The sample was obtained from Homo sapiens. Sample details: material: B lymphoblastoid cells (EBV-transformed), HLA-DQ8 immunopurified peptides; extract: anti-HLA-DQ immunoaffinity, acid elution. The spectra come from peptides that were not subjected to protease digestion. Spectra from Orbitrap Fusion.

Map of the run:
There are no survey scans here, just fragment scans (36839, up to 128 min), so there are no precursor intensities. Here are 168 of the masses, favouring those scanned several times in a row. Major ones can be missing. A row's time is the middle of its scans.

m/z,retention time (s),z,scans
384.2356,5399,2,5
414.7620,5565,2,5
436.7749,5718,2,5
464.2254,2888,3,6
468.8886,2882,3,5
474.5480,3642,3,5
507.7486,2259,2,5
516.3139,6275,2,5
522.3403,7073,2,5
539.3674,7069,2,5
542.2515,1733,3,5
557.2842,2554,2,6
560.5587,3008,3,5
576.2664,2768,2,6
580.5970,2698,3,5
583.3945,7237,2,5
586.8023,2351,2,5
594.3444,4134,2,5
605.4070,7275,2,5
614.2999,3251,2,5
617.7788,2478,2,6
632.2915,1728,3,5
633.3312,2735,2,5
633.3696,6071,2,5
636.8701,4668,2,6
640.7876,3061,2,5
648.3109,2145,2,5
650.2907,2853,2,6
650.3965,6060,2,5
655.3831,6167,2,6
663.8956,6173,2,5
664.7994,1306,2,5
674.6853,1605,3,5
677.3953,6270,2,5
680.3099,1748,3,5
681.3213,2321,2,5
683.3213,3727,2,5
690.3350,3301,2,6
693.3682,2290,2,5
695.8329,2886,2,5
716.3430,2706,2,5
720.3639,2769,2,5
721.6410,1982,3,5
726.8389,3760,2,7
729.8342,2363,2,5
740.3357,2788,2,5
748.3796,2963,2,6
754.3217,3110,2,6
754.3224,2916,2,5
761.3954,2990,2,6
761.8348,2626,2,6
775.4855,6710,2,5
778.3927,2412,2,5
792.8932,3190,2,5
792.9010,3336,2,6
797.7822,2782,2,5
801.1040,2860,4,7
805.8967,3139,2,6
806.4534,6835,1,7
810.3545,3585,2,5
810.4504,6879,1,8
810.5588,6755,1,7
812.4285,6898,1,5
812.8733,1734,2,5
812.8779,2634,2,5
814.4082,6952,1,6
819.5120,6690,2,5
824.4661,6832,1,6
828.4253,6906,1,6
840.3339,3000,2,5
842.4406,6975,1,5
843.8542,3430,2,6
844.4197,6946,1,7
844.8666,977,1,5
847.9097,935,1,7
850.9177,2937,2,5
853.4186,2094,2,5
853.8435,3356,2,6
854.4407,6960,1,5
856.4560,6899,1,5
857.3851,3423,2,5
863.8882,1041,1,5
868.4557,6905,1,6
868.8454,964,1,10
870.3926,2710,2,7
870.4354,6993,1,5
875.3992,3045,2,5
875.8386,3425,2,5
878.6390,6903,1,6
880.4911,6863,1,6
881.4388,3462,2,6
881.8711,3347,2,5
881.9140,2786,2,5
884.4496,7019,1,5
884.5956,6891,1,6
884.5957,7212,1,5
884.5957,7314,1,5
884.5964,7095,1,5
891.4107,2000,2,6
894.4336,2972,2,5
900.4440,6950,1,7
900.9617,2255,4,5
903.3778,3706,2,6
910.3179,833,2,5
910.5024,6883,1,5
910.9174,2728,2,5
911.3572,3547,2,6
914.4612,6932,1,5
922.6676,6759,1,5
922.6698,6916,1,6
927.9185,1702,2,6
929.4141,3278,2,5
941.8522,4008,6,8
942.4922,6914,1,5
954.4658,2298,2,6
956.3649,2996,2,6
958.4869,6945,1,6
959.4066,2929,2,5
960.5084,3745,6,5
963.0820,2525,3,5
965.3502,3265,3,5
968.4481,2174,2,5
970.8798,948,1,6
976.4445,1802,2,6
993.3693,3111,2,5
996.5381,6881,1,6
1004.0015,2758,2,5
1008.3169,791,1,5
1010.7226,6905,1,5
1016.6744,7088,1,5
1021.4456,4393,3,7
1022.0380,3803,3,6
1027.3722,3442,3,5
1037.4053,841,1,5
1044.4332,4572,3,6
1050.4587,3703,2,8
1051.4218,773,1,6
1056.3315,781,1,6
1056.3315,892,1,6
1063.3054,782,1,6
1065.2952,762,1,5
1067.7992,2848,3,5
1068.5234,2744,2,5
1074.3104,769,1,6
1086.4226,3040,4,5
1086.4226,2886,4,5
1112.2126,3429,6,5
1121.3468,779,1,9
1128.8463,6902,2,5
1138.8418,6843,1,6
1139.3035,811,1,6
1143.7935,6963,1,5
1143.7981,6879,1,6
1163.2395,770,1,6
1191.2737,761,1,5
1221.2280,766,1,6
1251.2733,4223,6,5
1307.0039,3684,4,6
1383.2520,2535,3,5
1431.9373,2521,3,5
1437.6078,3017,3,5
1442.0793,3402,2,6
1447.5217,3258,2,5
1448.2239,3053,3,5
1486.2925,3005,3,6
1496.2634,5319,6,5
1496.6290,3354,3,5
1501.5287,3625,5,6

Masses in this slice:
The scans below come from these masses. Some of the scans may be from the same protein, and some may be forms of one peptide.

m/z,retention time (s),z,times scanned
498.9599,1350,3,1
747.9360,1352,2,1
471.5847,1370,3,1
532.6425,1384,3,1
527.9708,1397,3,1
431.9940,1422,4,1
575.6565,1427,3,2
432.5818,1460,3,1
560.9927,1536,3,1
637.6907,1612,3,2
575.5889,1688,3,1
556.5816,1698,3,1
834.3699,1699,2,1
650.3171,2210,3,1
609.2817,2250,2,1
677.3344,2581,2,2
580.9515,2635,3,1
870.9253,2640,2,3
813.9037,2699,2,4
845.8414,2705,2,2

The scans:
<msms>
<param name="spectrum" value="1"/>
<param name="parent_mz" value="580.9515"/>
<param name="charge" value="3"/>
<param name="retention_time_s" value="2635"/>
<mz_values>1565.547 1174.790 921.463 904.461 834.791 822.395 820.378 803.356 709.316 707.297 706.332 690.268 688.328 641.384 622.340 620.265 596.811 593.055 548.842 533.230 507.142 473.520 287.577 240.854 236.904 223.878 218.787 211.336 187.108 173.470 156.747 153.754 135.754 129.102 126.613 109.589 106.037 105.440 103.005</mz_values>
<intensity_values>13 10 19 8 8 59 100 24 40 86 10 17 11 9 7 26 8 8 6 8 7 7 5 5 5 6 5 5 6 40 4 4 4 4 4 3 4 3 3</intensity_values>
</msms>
Fragment ions: 533.230 y4, 620.265 y5 +S, 707.297 y6 +S, 820.378 y7 +I, 709.316 b7, 822.395 b8 +I, 921.463 b9 +V, 690.268 y6-NH3, 803.356 y7-NH3
Proposed sequence: SPSNPPEIVISSREDN
Probability: 0.90
Source protein: Small conductance calcium-activated potassium channel protein 3 (KCNN3, Q9UGI6)

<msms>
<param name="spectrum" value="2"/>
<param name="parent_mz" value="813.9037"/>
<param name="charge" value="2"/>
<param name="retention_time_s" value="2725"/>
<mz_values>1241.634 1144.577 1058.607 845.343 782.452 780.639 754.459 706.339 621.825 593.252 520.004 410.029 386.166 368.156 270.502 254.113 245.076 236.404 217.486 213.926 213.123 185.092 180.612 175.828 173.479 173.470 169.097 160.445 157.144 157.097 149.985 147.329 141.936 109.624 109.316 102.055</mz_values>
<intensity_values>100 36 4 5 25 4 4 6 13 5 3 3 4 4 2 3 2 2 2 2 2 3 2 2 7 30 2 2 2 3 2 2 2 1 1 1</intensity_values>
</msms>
Fragment ions: 593.252 y5, 706.339 y6 +I, 1144.577 y10, 1241.634 y11 +P, 185.092 b2 +SP, 386.166 b4 +SN, 245.076 y2-H2O, 254.113 b3-H2O, 368.156 b4-H2O, 157.097 a2, 102.055 imm(E)
Proposed sequence: SPSNPPEIVISSRED
Probability: 0.90
Source protein: Small conductance calcium-activated potassium channel protein 3 (KCNN3, Q9UGI6)

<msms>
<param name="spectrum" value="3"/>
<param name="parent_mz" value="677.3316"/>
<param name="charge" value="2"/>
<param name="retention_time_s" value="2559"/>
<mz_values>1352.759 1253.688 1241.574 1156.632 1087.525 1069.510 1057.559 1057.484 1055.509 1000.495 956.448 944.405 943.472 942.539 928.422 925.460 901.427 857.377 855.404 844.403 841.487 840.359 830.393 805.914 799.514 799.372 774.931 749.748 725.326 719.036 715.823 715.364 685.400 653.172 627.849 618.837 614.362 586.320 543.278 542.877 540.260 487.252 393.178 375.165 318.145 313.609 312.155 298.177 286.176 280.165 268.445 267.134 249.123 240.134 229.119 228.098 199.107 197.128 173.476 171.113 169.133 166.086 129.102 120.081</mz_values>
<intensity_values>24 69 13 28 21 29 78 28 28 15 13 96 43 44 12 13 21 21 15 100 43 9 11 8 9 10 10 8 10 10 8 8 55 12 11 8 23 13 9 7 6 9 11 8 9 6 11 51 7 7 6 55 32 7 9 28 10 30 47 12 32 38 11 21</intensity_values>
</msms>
Fragment ions: 166.086 y1 +F, 267.134 y2 +T, 229.119 b2 +ID, 543.278 b5 +EKG, 844.403 b8 +TEA, 943.472 b9 +V, 1000.495 b10 +G, 1087.525 b11 +S, 249.123 y2-H2O, 393.178 y4-H2O, 925.460 b9-H2O, 1069.510 b11-H2O, 120.081 imm(F)
Proposed sequence: IDEKGTEAVGSTF
Probability: 0.98
Source protein: Alpha-1-antiproteinase (SERPINA1, P34955, Bos taurus), a common contaminant

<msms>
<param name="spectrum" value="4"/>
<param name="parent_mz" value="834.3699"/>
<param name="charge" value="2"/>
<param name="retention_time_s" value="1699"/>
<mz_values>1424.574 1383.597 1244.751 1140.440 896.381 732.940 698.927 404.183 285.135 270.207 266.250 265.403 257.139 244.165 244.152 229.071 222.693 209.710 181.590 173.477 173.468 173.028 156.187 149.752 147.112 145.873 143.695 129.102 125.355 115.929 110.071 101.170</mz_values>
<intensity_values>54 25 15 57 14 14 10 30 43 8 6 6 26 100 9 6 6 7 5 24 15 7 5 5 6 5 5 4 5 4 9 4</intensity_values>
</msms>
Fragment ions: 147.112 y1 +K, 244.165 y2 +P, 1383.597 y13, 285.135 b2 +HF, 1424.574 b13, 129.102 y1-H2O, 404.183 b3-H2O, 257.139 a2, 110.071 imm(H)
Proposed sequence: HFHDSGVGDLDEDPK
Probability: 0.60
Source protein: Small conductance calcium-activated potassium channel protein 3 (KCNN3, Q9UGI6), if the peptide is right

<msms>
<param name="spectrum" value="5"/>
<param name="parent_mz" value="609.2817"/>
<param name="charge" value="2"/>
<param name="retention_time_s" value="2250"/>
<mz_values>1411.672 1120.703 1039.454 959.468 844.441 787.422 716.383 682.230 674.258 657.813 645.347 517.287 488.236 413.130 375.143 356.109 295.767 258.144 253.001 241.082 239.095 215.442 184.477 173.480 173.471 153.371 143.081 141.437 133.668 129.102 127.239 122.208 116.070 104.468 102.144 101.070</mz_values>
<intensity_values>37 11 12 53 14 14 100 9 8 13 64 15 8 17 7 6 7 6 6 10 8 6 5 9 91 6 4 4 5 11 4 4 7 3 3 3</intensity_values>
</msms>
Fragment ions: 517.287 y4, 645.347 y6 +GA, 716.383 y7 +A, 787.422 y8 +A, 844.441 y9 +G, 959.468 y10 +D, 241.082 b2-H2O, 356.109 b3-H2O, 413.130 b4-H2O, 143.081 internal-AA
Proposed sequence: EEDGAAGAGWVR
Probability: 0.99
Source protein: Metal transporter CNNM3 (CNNM3, Q8NE01)

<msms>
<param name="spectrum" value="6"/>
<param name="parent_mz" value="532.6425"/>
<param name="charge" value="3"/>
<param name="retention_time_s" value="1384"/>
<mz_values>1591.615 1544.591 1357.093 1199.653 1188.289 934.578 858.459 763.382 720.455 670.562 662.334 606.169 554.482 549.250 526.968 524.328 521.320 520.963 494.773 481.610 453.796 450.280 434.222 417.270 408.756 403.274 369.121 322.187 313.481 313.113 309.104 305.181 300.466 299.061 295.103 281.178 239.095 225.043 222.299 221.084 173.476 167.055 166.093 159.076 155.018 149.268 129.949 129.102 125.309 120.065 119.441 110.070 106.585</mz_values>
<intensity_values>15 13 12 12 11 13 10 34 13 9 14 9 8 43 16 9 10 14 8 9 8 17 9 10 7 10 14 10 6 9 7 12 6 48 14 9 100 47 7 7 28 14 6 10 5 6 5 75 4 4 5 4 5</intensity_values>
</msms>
Fragment ions: 120.065 y1 +T, 305.181 y3 +KG, 434.222 y4 +E, 549.250 y5 +D, 662.334 y6 +I, 763.382 y7 +T, 450.280 b4, 720.455 b7 +KAA, 417.270 b8(2+) +L, 934.578 b9 +T, 159.076 y2-H2O, 858.459 y8-H2O, 281.178 b5-NH3(2+), 408.756 b8-NH3(2+), 526.968 p-NH3(3+), 322.187 internal-ALH, 110.070 imm(H)
Proposed sequence: KALHKAALTIDEKGT
Probability: 0.99
Source protein: Alpha-1-antiproteinase (SERPINA1, P34955, Bos taurus), a common contaminant

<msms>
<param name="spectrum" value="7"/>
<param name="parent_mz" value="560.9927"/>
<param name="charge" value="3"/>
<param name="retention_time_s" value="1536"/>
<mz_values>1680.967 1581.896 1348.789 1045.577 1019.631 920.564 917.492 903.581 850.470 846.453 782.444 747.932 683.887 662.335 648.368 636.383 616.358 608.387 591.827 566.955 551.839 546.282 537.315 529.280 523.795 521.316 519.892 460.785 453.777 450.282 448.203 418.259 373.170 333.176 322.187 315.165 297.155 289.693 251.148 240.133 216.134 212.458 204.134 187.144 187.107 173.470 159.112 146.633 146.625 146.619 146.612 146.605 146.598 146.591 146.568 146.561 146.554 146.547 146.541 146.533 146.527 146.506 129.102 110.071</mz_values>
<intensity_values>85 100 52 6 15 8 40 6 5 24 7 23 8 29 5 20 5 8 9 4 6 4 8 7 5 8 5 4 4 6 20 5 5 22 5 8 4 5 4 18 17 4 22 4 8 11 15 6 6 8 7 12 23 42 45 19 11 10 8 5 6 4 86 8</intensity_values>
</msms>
Fragment ions: 204.134 y2 +KG, 333.176 y3 +E, 448.203 y4 +D, 662.335 y6 +TI, 846.453 y8 +AL, 917.492 y9 +A, 1045.577 y10 +K, 591.827 y11(2+) +H, 648.368 y12(2+) +L, 683.887 y13(2+) +A, 747.932 y14(2+) +K, 1581.896 y15 +S, 187.107 b2 +VS, 636.383 b6, 418.259 b8(2+) +KA, 453.777 b9(2+) +A, 1019.631 b10 +L, 1348.789 b13 +TID, 315.165 y3-H2O, 782.444 y15-H2O(2+), 551.839 b11-H2O(2+), 608.387 b12-H2O(2+), 159.112 a2, 1680.967 p, 216.134 internal-SK, 251.148 internal-LH, 322.187 internal-ALH, 373.170 internal-DEK, 450.282 internal-KALH, 110.071 imm(H)
Proposed sequence: VSKALHKAALTIDEKG
Probability: 0.99
Source protein: Alpha-1-antiproteinase (SERPINA1, P34955, Bos taurus), a common contaminant

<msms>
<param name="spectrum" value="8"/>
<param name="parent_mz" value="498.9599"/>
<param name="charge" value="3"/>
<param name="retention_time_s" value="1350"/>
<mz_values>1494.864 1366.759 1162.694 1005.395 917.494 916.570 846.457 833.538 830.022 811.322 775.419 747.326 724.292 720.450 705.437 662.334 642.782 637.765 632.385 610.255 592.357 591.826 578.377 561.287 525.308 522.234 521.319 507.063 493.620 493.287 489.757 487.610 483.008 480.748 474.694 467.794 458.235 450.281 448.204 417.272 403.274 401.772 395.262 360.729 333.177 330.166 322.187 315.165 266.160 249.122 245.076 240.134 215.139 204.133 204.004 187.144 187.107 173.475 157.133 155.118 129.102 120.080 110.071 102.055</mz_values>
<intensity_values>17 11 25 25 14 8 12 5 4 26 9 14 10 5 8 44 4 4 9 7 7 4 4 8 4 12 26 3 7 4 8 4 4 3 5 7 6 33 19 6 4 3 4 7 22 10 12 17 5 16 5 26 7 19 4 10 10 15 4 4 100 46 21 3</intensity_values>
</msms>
Relative to scan 6, this peptide measures about 101.05 Da lighter. Recurring here: scan 6's b4, b7 and b8(2+). Shifted by that mass: that scan's b9 to 833.538 (b8 here), y3 to 204.133 (y2 here), y4 to 333.177 (y3 here), y5 to 448.204 (y4 here), y6 to 561.287 (y5 here).
Fragment ions: 204.133 y2 +KG, 333.177 y3 +E, 448.204 y4 +D, 561.287 y5 +I, 662.334 y6 +T, 775.419 y7 +L, 846.457 y8 +A, 917.494 y9 +A, 591.826 y11(2+) +HK, 1366.759 y13 +AL, 450.281 b4, 578.377 b5 +K, 720.450 b7 +AA, 360.729 b7(2+), 833.538 b8 +L, 417.272 b8(2+), 467.794 b9(2+) +T, 1162.694 b11 +ID, 187.107 y2-NH3, 315.165 y3-H2O, 632.385 b6-NH3, 916.570 b9-H2O, 493.287 p-NH3(3+), 1494.864 p, 322.187 internal-ALH, 330.166 internal-TID, 102.055 imm(E), 110.071 imm(H)
Proposed sequence: KALHKAALTIDEKG
Probability: 0.99
Source protein: Alpha-1-antiproteinase (SERPINA1, P34955, Bos taurus), a common contaminant

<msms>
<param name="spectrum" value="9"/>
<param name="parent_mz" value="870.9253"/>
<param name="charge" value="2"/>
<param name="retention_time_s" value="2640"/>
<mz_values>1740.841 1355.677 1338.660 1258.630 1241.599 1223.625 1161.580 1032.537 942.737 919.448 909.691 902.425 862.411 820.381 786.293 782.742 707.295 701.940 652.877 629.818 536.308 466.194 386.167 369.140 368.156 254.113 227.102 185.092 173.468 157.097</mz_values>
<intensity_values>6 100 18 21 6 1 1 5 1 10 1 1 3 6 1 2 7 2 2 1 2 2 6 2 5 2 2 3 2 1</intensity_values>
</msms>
Against scan 2, this peptide measures about 114.04 Da heavier. Recurring here: scan 2's b2 and b4. Moved by the same mass: that scan's y5 to 707.295 (y6 here), y6 to 820.381 (y7 here), y10 to 1258.630 (y11 here), y11 to 1355.677 (y12 here).
Fragment ions: 707.295 y6, 820.381 y7 +I, 919.448 y8 +V, 1032.537 y9 +I, 1161.580 y10 +E, 1258.630 y11 +P, 629.818 y11(2+), 1355.677 y12 +P, 185.092 b2 +SP, 386.167 b4 +SN, 902.425 y8-NH3, 1241.599 y11-NH3, 1338.660 y12-NH3, 254.113 b3-H2O, 368.156 b4-H2O, 369.140 b4-NH3, 466.194 b5-NH3, 157.097 a2, 862.411 p-NH3(2+), 1740.841 p, 227.102 internal-PE, 536.308 internal-PPEIV
Proposed sequence: SPSNPPEIVISSREDN
Probability: 0.99
Source protein: Small conductance calcium-activated potassium channel protein 3 (KCNN3, Q9UGI6)

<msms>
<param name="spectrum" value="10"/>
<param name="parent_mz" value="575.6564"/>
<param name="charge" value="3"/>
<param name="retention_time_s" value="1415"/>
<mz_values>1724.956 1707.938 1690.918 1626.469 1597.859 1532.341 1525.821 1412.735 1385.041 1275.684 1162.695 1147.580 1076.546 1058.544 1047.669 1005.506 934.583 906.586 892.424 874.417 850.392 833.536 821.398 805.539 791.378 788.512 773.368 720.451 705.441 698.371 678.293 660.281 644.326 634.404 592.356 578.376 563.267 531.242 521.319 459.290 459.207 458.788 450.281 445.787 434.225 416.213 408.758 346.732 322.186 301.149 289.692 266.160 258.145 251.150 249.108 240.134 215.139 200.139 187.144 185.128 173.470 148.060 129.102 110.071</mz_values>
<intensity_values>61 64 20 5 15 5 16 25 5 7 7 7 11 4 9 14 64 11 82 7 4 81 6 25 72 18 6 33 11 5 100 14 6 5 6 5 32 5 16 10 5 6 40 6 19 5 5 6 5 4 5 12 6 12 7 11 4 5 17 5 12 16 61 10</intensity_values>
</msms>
Relative to scan 6, the neutral mass is about 129.04 Da heavier. Shared peaks include that scan's b4, b7 and b9. Moved by the same mass: that scan's y1 to 249.108 (y2 here), y3 to 434.225 (y4 here), y4 to 563.267 (y5 here), y5 to 678.293 (y6 here), y6 to 791.378 (y7 here).
Fragment ions: 148.060 y1 +E, 249.108 y2 +T, 434.225 y4 +KG, 563.267 y5 +E, 678.293 y6 +D, 791.378 y7 +I, 892.424 y8 +T, 1005.506 y9 +L, 1076.546 y10 +A, 1147.580 y11 +A, 1275.684 y12 +K, 1412.735 y13 +H, 1525.821 y14 +L, 200.139 b2 +KA, 450.281 b4 +LH, 578.376 b5 +K, 289.692 b5(2+), 720.451 b7 +AA, 833.536 b8 +L, 934.583 b9 +T, 1047.669 b10 +I, 1162.695 b11 +D, 416.213 y4-H2O, 660.281 y6-H2O, 773.368 y7-H2O, 874.417 y8-H2O, 1058.544 y10-H2O, 408.758 b8-NH3(2+), 458.788 b9-H2O(2+), 805.539 a8, 906.586 a9, 1724.956 p, 185.128 internal-AL, 187.144 internal-LT-CO, 215.139 internal-LT, 240.134 internal-EK-H2O, 251.150 internal-LH, 258.145 internal-EK, 266.160 internal-HK, 322.186 internal-ALH, 459.207 internal-TIDE, 110.071 imm(H)
Proposed sequence: KALHKAALTIDEKGTE
Probability: 0.99
Source protein: Alpha-1-antiproteinase (SERPINA1, P34955, Bos taurus), a common contaminant

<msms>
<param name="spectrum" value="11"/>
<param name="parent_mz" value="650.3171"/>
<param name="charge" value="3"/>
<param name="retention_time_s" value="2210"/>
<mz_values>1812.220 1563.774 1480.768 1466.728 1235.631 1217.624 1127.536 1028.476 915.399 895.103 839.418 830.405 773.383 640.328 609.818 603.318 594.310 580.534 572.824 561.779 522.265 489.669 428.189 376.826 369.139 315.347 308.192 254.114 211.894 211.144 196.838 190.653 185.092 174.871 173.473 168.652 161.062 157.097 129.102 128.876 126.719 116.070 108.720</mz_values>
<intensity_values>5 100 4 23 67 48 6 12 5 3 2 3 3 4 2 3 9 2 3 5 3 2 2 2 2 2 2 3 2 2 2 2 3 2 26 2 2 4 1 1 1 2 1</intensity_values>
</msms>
Against scan 9, this peptide measures about 208.09 Da heavier. Recurring here: that scan's b2. Shifted by that mass: scan 9's y6 to 915.399 (y8 here), y7 to 1028.476 (y9 here), y8 to 1127.536 (y10 here), y11 to 1466.728 (y13 here), y12 to 1563.774 (y14 here).
Fragment ions: 915.399 y8, 1028.476 y9 +I, 1127.536 y10 +V, 1466.728 y13 +PEI, 1563.774 y14 +P, 839.418 y15(2+) +N, 185.092 b2 +SP, 773.383 y14-H2O(2+), 830.405 y15-H2O(2+), 254.114 b3-H2O, 369.139 b4-NH3, 157.097 a2
Proposed sequence: SPSNPPEIVISSREDNHA
Probability: 0.90
Source protein: Small conductance calcium-activated potassium channel protein 3 (KCNN3, Q9UGI6)

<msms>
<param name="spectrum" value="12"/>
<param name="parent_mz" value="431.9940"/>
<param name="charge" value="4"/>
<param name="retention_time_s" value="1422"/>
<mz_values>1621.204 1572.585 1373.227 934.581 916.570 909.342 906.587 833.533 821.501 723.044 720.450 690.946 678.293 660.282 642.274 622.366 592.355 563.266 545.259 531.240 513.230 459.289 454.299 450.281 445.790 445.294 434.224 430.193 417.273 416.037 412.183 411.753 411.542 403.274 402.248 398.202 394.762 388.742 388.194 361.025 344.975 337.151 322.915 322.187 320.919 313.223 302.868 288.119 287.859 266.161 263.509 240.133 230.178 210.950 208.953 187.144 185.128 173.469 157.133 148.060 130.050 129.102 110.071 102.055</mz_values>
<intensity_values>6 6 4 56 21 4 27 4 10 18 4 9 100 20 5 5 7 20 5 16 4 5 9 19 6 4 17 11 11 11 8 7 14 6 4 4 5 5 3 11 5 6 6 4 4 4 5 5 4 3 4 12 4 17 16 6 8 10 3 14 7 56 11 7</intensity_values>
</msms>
Same neutral mass as scan 10, at another charge and at about the same time. Recurring here: that scan's b4, b7, b8, b9, y1, y4, y5 and y6.
Fragment ions: 148.060 y1 +E, 434.224 y4 +KGT, 563.266 y5 +E, 678.293 y6 +D, 313.223 b3 +KAL, 450.281 b4 +H, 720.450 b7 +KAA, 833.533 b8 +L, 417.273 b8(2+), 934.581 b9 +T, 130.050 y1-H2O, 288.119 y3-H2O, 545.259 y5-H2O, 660.282 y6-H2O, 916.570 b9-H2O, 906.587 a9, 157.133 internal-AL-CO, 185.128 internal-AL, 266.161 internal-HK, 322.187 internal-ALH, 430.193 internal-DEKG, 102.055 imm(E), 110.071 imm(H)
Proposed sequence: KALHKAALTIDEKGTE
Probability: 0.99
Source protein: Alpha-1-antiproteinase (SERPINA1, P34955, Bos taurus), a common contaminant

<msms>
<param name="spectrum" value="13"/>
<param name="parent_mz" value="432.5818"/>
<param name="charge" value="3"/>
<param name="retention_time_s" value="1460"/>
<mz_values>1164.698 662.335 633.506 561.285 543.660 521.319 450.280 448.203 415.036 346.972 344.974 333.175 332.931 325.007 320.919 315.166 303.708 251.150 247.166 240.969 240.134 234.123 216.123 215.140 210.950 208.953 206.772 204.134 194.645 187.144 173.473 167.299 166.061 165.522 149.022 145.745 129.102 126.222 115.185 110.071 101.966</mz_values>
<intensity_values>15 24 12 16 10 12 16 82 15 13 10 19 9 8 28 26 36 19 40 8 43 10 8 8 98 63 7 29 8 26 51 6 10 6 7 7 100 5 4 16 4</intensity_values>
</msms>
Relative to scan 8, this peptide measures about 199.13 Da lighter. Recurring here: scan 8's y2, y3, y4, y5 and y6. Shifted by that mass: scan 8's b4 to 251.150 (b2 here), b7 to 521.319 (b5 here).
Fragment ions: 204.134 y2 +KG, 333.175 y3 +E, 448.203 y4 +D, 561.285 y5 +I, 662.335 y6 +T, 251.150 b2 +LH, 450.280 b4 +KA, 521.319 b5 +A, 315.166 y3-H2O, 110.071 imm(H)
Proposed sequence: LHKAALTIDEKG
Probability: 0.99
Source protein: Alpha-1-antiproteinase (SERPINA1, P34955, Bos taurus), a common contaminant

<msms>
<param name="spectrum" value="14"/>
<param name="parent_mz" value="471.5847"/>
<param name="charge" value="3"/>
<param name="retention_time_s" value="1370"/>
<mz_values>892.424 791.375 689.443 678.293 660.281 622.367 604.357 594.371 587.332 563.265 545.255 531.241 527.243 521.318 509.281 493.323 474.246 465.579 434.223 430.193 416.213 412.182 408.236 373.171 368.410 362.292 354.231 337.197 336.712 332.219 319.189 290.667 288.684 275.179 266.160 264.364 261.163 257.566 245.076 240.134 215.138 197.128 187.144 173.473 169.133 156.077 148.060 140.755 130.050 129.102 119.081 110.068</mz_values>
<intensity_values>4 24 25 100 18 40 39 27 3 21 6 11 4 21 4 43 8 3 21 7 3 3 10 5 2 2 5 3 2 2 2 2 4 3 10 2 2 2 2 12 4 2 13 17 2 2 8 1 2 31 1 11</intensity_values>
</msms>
Relative to scan 12, this peptide measures about 312.21 Da lighter. Shared peaks include scan 12's y1, y4, y5 and y6. Shifted by that mass, divided by the ion's charge: that scan's b7 to 408.236 (b4 here), b8 to 521.318 (b5 here), b8(2+) to 261.163 (b5(2+) here), b9 to 622.367 (b6 here).
Fragment ions: 148.060 y1 +E, 434.223 y4 +KGT, 563.265 y5 +E, 678.293 y6 +D, 791.375 y7 +I, 892.424 y8 +T, 266.160 b2 +HK, 337.197 b3 +A, 408.236 b4 +A, 521.318 b5 +L, 261.163 b5(2+), 622.367 b6 +T, 130.050 y1-H2O, 416.213 y4-H2O, 545.255 y5-H2O, 660.281 y6-H2O, 319.189 b3-H2O, 604.357 b6-H2O, 493.323 a5, 594.371 a6, 465.579 p-H2O(3+), 187.144 internal-LT-CO, 197.128 internal-LT-H2O, 215.138 internal-LT, 245.076 internal-DE, 373.171 internal-DEK, 430.193 internal-DEKG
Proposed sequence: HKAALTIDEKGTE
Probability: 0.99
Source protein: Alpha-1-antiproteinase (SERPINA1, P34955, Bos taurus), a common contaminant

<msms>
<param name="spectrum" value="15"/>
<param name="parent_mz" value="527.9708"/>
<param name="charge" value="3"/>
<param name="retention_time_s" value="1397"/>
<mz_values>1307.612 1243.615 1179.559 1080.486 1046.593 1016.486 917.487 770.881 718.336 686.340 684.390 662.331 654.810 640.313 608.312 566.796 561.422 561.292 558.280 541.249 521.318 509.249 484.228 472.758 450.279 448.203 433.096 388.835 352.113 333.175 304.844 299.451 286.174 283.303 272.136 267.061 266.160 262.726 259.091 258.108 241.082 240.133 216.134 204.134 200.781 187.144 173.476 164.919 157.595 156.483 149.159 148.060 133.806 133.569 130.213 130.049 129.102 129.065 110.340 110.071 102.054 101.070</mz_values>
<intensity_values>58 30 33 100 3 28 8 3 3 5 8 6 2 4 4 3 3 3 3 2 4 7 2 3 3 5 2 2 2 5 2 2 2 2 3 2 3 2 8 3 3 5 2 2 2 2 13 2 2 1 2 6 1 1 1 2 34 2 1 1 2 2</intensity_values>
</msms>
Against scan 8, this peptide measures about 87.03 Da heavier. The peaks in common include scan 8's y2, y3, y4, y5, y6 and y9.
Fragment ions: 204.134 y2 +KG, 333.175 y3 +E, 448.203 y4 +D, 561.292 y5 +I, 662.331 y6 +T, 917.487 y9 +AAL, 216.134 b2 +SK, 102.054 imm(E), 110.071 imm(H)
Proposed sequence: SKALHKAALTIDEKG
Probability: 0.90
Source protein: Alpha-1-antiproteinase (SERPINA1, P34955, Bos taurus), a common contaminant

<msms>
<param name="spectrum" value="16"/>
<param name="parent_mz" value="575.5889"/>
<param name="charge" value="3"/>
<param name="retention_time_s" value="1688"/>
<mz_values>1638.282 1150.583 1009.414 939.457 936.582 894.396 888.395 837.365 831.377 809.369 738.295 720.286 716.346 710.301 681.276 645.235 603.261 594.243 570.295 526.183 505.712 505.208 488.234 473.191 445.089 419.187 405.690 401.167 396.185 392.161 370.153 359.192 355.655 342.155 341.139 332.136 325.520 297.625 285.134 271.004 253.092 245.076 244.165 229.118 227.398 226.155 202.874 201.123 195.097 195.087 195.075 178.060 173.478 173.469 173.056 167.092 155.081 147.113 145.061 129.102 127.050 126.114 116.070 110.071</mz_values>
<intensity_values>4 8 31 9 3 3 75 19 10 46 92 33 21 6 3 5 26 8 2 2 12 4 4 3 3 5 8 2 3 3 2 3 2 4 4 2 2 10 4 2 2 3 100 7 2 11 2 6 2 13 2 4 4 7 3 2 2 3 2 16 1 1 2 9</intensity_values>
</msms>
Fragment ions: 147.113 y1 +K, 244.165 y2 +P, 359.192 y3 +D, 488.234 y4 +E, 603.261 y5 +D, 716.346 y6 +L, 831.377 y7 +D, 888.395 y8 +G, 195.087 b2 +GH, 342.155 b3 +F, 594.243 b5 +HD, 297.625 b5(2+), 681.276 b6 +S, 341.139 b6(2+), 738.295 b7 +G, 837.365 b8 +V, 419.187 b8(2+), 894.396 b9 +G, 1009.414 b10 +D, 505.208 b10(2+), 129.102 y1-H2O, 226.155 y2-H2O, 332.136 b6-H2O(2+), 720.286 b7-H2O, 167.092 a2, 710.301 a7, 809.369 a8, 127.050 internal-SG-H2O, 145.061 internal-SG, 173.056 internal-GD, 201.123 internal-DL-CO, 229.118 internal-DL, 245.076 internal-DE, 253.092 internal-HD, 285.134 internal-HF, 401.167 internal-GDLD, 473.191 internal-DLDE, 110.071 imm(H)
Proposed sequence: GHFHDSGVGDLDEDPK
Probability: 0.99
Source protein: Small conductance calcium-activated potassium channel protein 3 (KCNN3, Q9UGI6)

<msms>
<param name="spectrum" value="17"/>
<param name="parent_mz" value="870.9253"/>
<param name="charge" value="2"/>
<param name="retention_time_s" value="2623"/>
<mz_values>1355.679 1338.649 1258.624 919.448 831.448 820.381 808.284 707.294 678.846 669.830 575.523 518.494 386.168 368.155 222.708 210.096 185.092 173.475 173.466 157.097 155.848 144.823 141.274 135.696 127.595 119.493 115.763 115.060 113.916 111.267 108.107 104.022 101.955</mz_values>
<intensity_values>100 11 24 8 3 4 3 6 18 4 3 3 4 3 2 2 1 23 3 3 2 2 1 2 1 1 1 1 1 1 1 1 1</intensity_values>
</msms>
The same precursor as scan 9 and at about the same time. Shared peaks include scan 9's b2, b4, y6, y7, y8, y11 and y12.
Fragment ions: 707.294 y6, 820.381 y7 +I, 919.448 y8 +V, 1258.624 y11 +PEI, 1355.679 y12 +P, 185.092 b2 +SP, 386.168 b4 +SN, 1338.649 y12-NH3, 669.830 y12-NH3(2+), 368.155 b4-H2O, 157.097 a2
Proposed sequence: SPSNPPEIVISSREDN
Probability: 0.90
Source protein: Small conductance calcium-activated potassium channel protein 3 (KCNN3, Q9UGI6)

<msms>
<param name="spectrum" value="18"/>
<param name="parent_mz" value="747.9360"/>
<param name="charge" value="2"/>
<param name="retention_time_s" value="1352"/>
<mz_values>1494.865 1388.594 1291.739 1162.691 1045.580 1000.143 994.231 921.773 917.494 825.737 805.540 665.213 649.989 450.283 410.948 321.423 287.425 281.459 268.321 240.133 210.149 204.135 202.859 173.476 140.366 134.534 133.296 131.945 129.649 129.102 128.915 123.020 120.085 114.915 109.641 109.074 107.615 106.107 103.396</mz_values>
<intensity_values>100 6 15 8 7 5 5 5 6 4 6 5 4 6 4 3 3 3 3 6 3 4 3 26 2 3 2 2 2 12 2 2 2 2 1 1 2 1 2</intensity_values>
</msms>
Same neutral mass as scan 8, in a different charge state and at about the same time. Shared peaks include scan 8's b4, b11, y2 and y9.
Fragment ions: 204.135 y2 +KG, 917.494 y9, 1045.580 y10 +K, 450.283 b4, 1162.691 b11, 1291.739 b12 +E, 1494.865 p
Proposed sequence: KALHKAALTIDEKG
Probability: 0.90
Source protein: Alpha-1-antiproteinase (SERPINA1, P34955, Bos taurus), a common contaminant

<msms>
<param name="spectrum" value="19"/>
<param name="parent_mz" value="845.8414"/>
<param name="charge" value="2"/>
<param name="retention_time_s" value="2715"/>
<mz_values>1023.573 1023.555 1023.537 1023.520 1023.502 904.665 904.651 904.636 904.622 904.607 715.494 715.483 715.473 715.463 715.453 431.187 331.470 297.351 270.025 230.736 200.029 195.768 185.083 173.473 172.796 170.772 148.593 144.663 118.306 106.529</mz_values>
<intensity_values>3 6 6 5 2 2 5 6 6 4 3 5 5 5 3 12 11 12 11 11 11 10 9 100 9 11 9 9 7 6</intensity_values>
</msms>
Fragment ions: none made
Proposed sequence: unknown

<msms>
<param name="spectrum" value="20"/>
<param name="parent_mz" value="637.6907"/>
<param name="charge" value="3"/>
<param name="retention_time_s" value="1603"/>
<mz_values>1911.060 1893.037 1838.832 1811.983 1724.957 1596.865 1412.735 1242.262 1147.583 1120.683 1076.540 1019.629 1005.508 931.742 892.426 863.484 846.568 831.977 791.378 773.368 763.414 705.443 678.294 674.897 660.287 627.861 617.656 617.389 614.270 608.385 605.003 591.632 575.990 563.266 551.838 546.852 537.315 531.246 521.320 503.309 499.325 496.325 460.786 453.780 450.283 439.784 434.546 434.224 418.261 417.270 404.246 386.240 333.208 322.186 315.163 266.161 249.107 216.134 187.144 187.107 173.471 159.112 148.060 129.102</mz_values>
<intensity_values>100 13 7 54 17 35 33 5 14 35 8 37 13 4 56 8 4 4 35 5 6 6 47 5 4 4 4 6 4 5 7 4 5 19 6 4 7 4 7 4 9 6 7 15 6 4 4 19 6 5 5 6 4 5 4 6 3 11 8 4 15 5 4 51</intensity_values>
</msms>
Relative to scan 10, this peptide measures about 186.10 Da heavier. Recurring here: scan 10's y5, y6, y7, y8, y9, y10, y11 and y13. Moved by the same mass: scan 10's b2 to 386.240 (b4 here), b8 to 1019.629 (b10 here), b9 to 1120.683 (b11 here).
Fragment ions: 148.060 y1 +E, 249.107 y2 +T, 434.224 y4 +KG, 563.266 y5 +E, 678.294 y6 +D, 791.378 y7 +I, 892.426 y8 +T, 1005.508 y9 +L, 1076.540 y10 +A, 1147.583 y11 +A, 1412.735 y13 +HK, 763.414 y14(2+) +L, 1596.865 y15 +A, 1724.957 y16 +K, 1811.983 y17 +S, 187.107 b2 +VS, 386.240 b4 +KA, 499.325 b5 +L, 418.261 b8(2+) +HKA, 453.780 b9(2+) +A, 1019.629 b10 +L, 1120.683 b11 +T, 617.389 b12(2+) +I, 674.897 b13(2+) +D, 831.977 b16(2+) +EKG, 660.287 y6-H2O, 773.368 y7-H2O, 551.838 b11-H2O(2+), 608.385 b12-H2O(2+), 159.112 a2, 1911.060 p, 216.134 internal-SK, 266.161 internal-HK, 315.163 internal-EKG, 322.186 internal-ALH, 450.283 internal-KALH
Proposed sequence: VSKALHKAALTIDEKGTE
Probability: 0.99
Source protein: Alpha-1-antiproteinase (SERPINA1, P34955, Bos taurus), a common contaminant

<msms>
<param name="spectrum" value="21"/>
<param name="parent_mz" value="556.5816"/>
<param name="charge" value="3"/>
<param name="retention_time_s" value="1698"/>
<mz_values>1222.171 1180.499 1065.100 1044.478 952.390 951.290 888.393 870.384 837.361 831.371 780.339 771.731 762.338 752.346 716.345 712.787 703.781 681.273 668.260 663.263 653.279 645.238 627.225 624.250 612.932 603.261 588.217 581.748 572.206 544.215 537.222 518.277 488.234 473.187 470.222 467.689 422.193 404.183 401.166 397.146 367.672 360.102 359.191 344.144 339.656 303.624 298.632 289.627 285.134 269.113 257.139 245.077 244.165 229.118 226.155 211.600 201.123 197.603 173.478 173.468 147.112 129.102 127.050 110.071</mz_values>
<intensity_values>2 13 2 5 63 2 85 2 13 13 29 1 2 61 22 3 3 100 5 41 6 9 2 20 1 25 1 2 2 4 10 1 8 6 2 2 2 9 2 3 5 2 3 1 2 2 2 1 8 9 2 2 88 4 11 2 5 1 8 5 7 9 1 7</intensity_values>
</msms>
Relative to scan 16, this peptide measures about 57.02 Da lighter. The peaks in common include scan 16's y1, y2, y3, y4, y5, y6, y7 and y8. Shifted by that mass, divided by the ion's charge: scan 16's b3 to 285.134 (b2 here), b5 to 537.222 (b4 here), b5(2+) to 269.113 (b4(2+) here), b6 to 624.250 (b5 here), b7 to 681.273 (b6 here).
Fragment ions: 147.112 y1 +K, 244.165 y2 +P, 359.191 y3 +D, 488.234 y4 +E, 603.261 y5 +D, 716.345 y6 +L, 831.371 y7 +D, 888.393 y8 +G, 1044.478 y10 +GV, 285.134 b2 +HF, 422.193 b3 +H, 211.600 b3(2+), 537.222 b4 +D, 269.113 b4(2+), 624.250 b5 +S, 681.273 b6 +G, 780.339 b7 +V, 837.361 b8 +G, 952.390 b9 +D, 1180.499 b11 +LD, 712.787 b13(2+) +ED, 129.102 y1-H2O, 226.155 y2-H2O, 470.222 y4-H2O, 870.384 y8-H2O, 404.183 b3-H2O, 303.624 b5-H2O(2+), 663.263 b6-H2O, 467.689 b9-H2O(2+), 581.748 b11-H2O(2+), 703.781 b13-H2O(2+), 257.139 a2, 653.279 a6, 752.346 a7, 201.123 internal-DL-CO, 229.118 internal-DL, 245.077 internal-DE, 344.144 internal-DLD, 360.102 internal-DED, 397.146 internal-HDSG, 401.166 internal-GDLD, 473.187 internal-DLDE, 110.071 imm(H)
Proposed sequence: HFHDSGVGDLDEDPK
Probability: 0.99
Source protein: Small conductance calcium-activated potassium channel protein 3 (KCNN3, Q9UGI6)

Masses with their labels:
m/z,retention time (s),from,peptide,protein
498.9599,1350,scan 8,KALHKAALTIDEKG,"SERPINA1 of Bos taurus, a contaminant"
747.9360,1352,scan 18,KALHKAALTIDEKG,"SERPINA1 of Bos taurus, a contaminant"
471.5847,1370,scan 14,HKAALTIDEKGTE,"SERPINA1 of Bos taurus, a contaminant"
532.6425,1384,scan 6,KALHKAALTIDEKGT,"SERPINA1 of Bos taurus, a contaminant"
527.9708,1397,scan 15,SKALHKAALTIDEKG,"SERPINA1 of Bos taurus, a contaminant"
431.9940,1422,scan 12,KALHKAALTIDEKGTE,"SERPINA1 of Bos taurus, a contaminant"
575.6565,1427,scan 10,KALHKAALTIDEKGTE,"SERPINA1 of Bos taurus, a contaminant"
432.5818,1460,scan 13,LHKAALTIDEKG,"SERPINA1 of Bos taurus, a contaminant"
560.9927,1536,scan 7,VSKALHKAALTIDEKG,"SERPINA1 of Bos taurus, a contaminant"
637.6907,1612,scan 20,VSKALHKAALTIDEKGTE,"SERPINA1 of Bos taurus, a contaminant"
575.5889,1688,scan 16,GHFHDSGVGDLDEDPK,KCNN3
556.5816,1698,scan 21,HFHDSGVGDLDEDPK,KCNN3
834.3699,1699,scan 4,HFHDSGVGDLDEDPK (uncertain),"KCNN3, if the peptide is right"
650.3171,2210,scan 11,SPSNPPEIVISSREDNHA,KCNN3
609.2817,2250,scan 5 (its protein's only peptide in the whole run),EEDGAAGAGWVR,CNNM3 (rests on one peptide)
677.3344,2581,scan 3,IDEKGTEAVGSTF,"SERPINA1 of Bos taurus, a contaminant"
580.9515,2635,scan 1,SPSNPPEIVISSREDN,KCNN3
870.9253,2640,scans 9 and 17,SPSNPPEIVISSREDN,KCNN3
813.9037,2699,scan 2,SPSNPPEIVISSRED,KCNN3
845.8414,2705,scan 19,unknown,-

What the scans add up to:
- Scans 1, 2, 9, 11, 16, 17 and 21: 5 peptides of Small conductance calcium-activated potassium channel protein 3 (KCNN3, Q9UGI6). These scans cover residues 5-20 and 212-229 of its 731 residues. Scan 4 may belong here too.
- Scans 3, 6, 7, 8, 10, 12, 13, 14, 15, 18 and 20: 9 peptides of Alpha-1-antiproteinase (SERPINA1, P34955, Bos taurus), a common contaminant. These scans cover residues 351-374 of its 416 residues.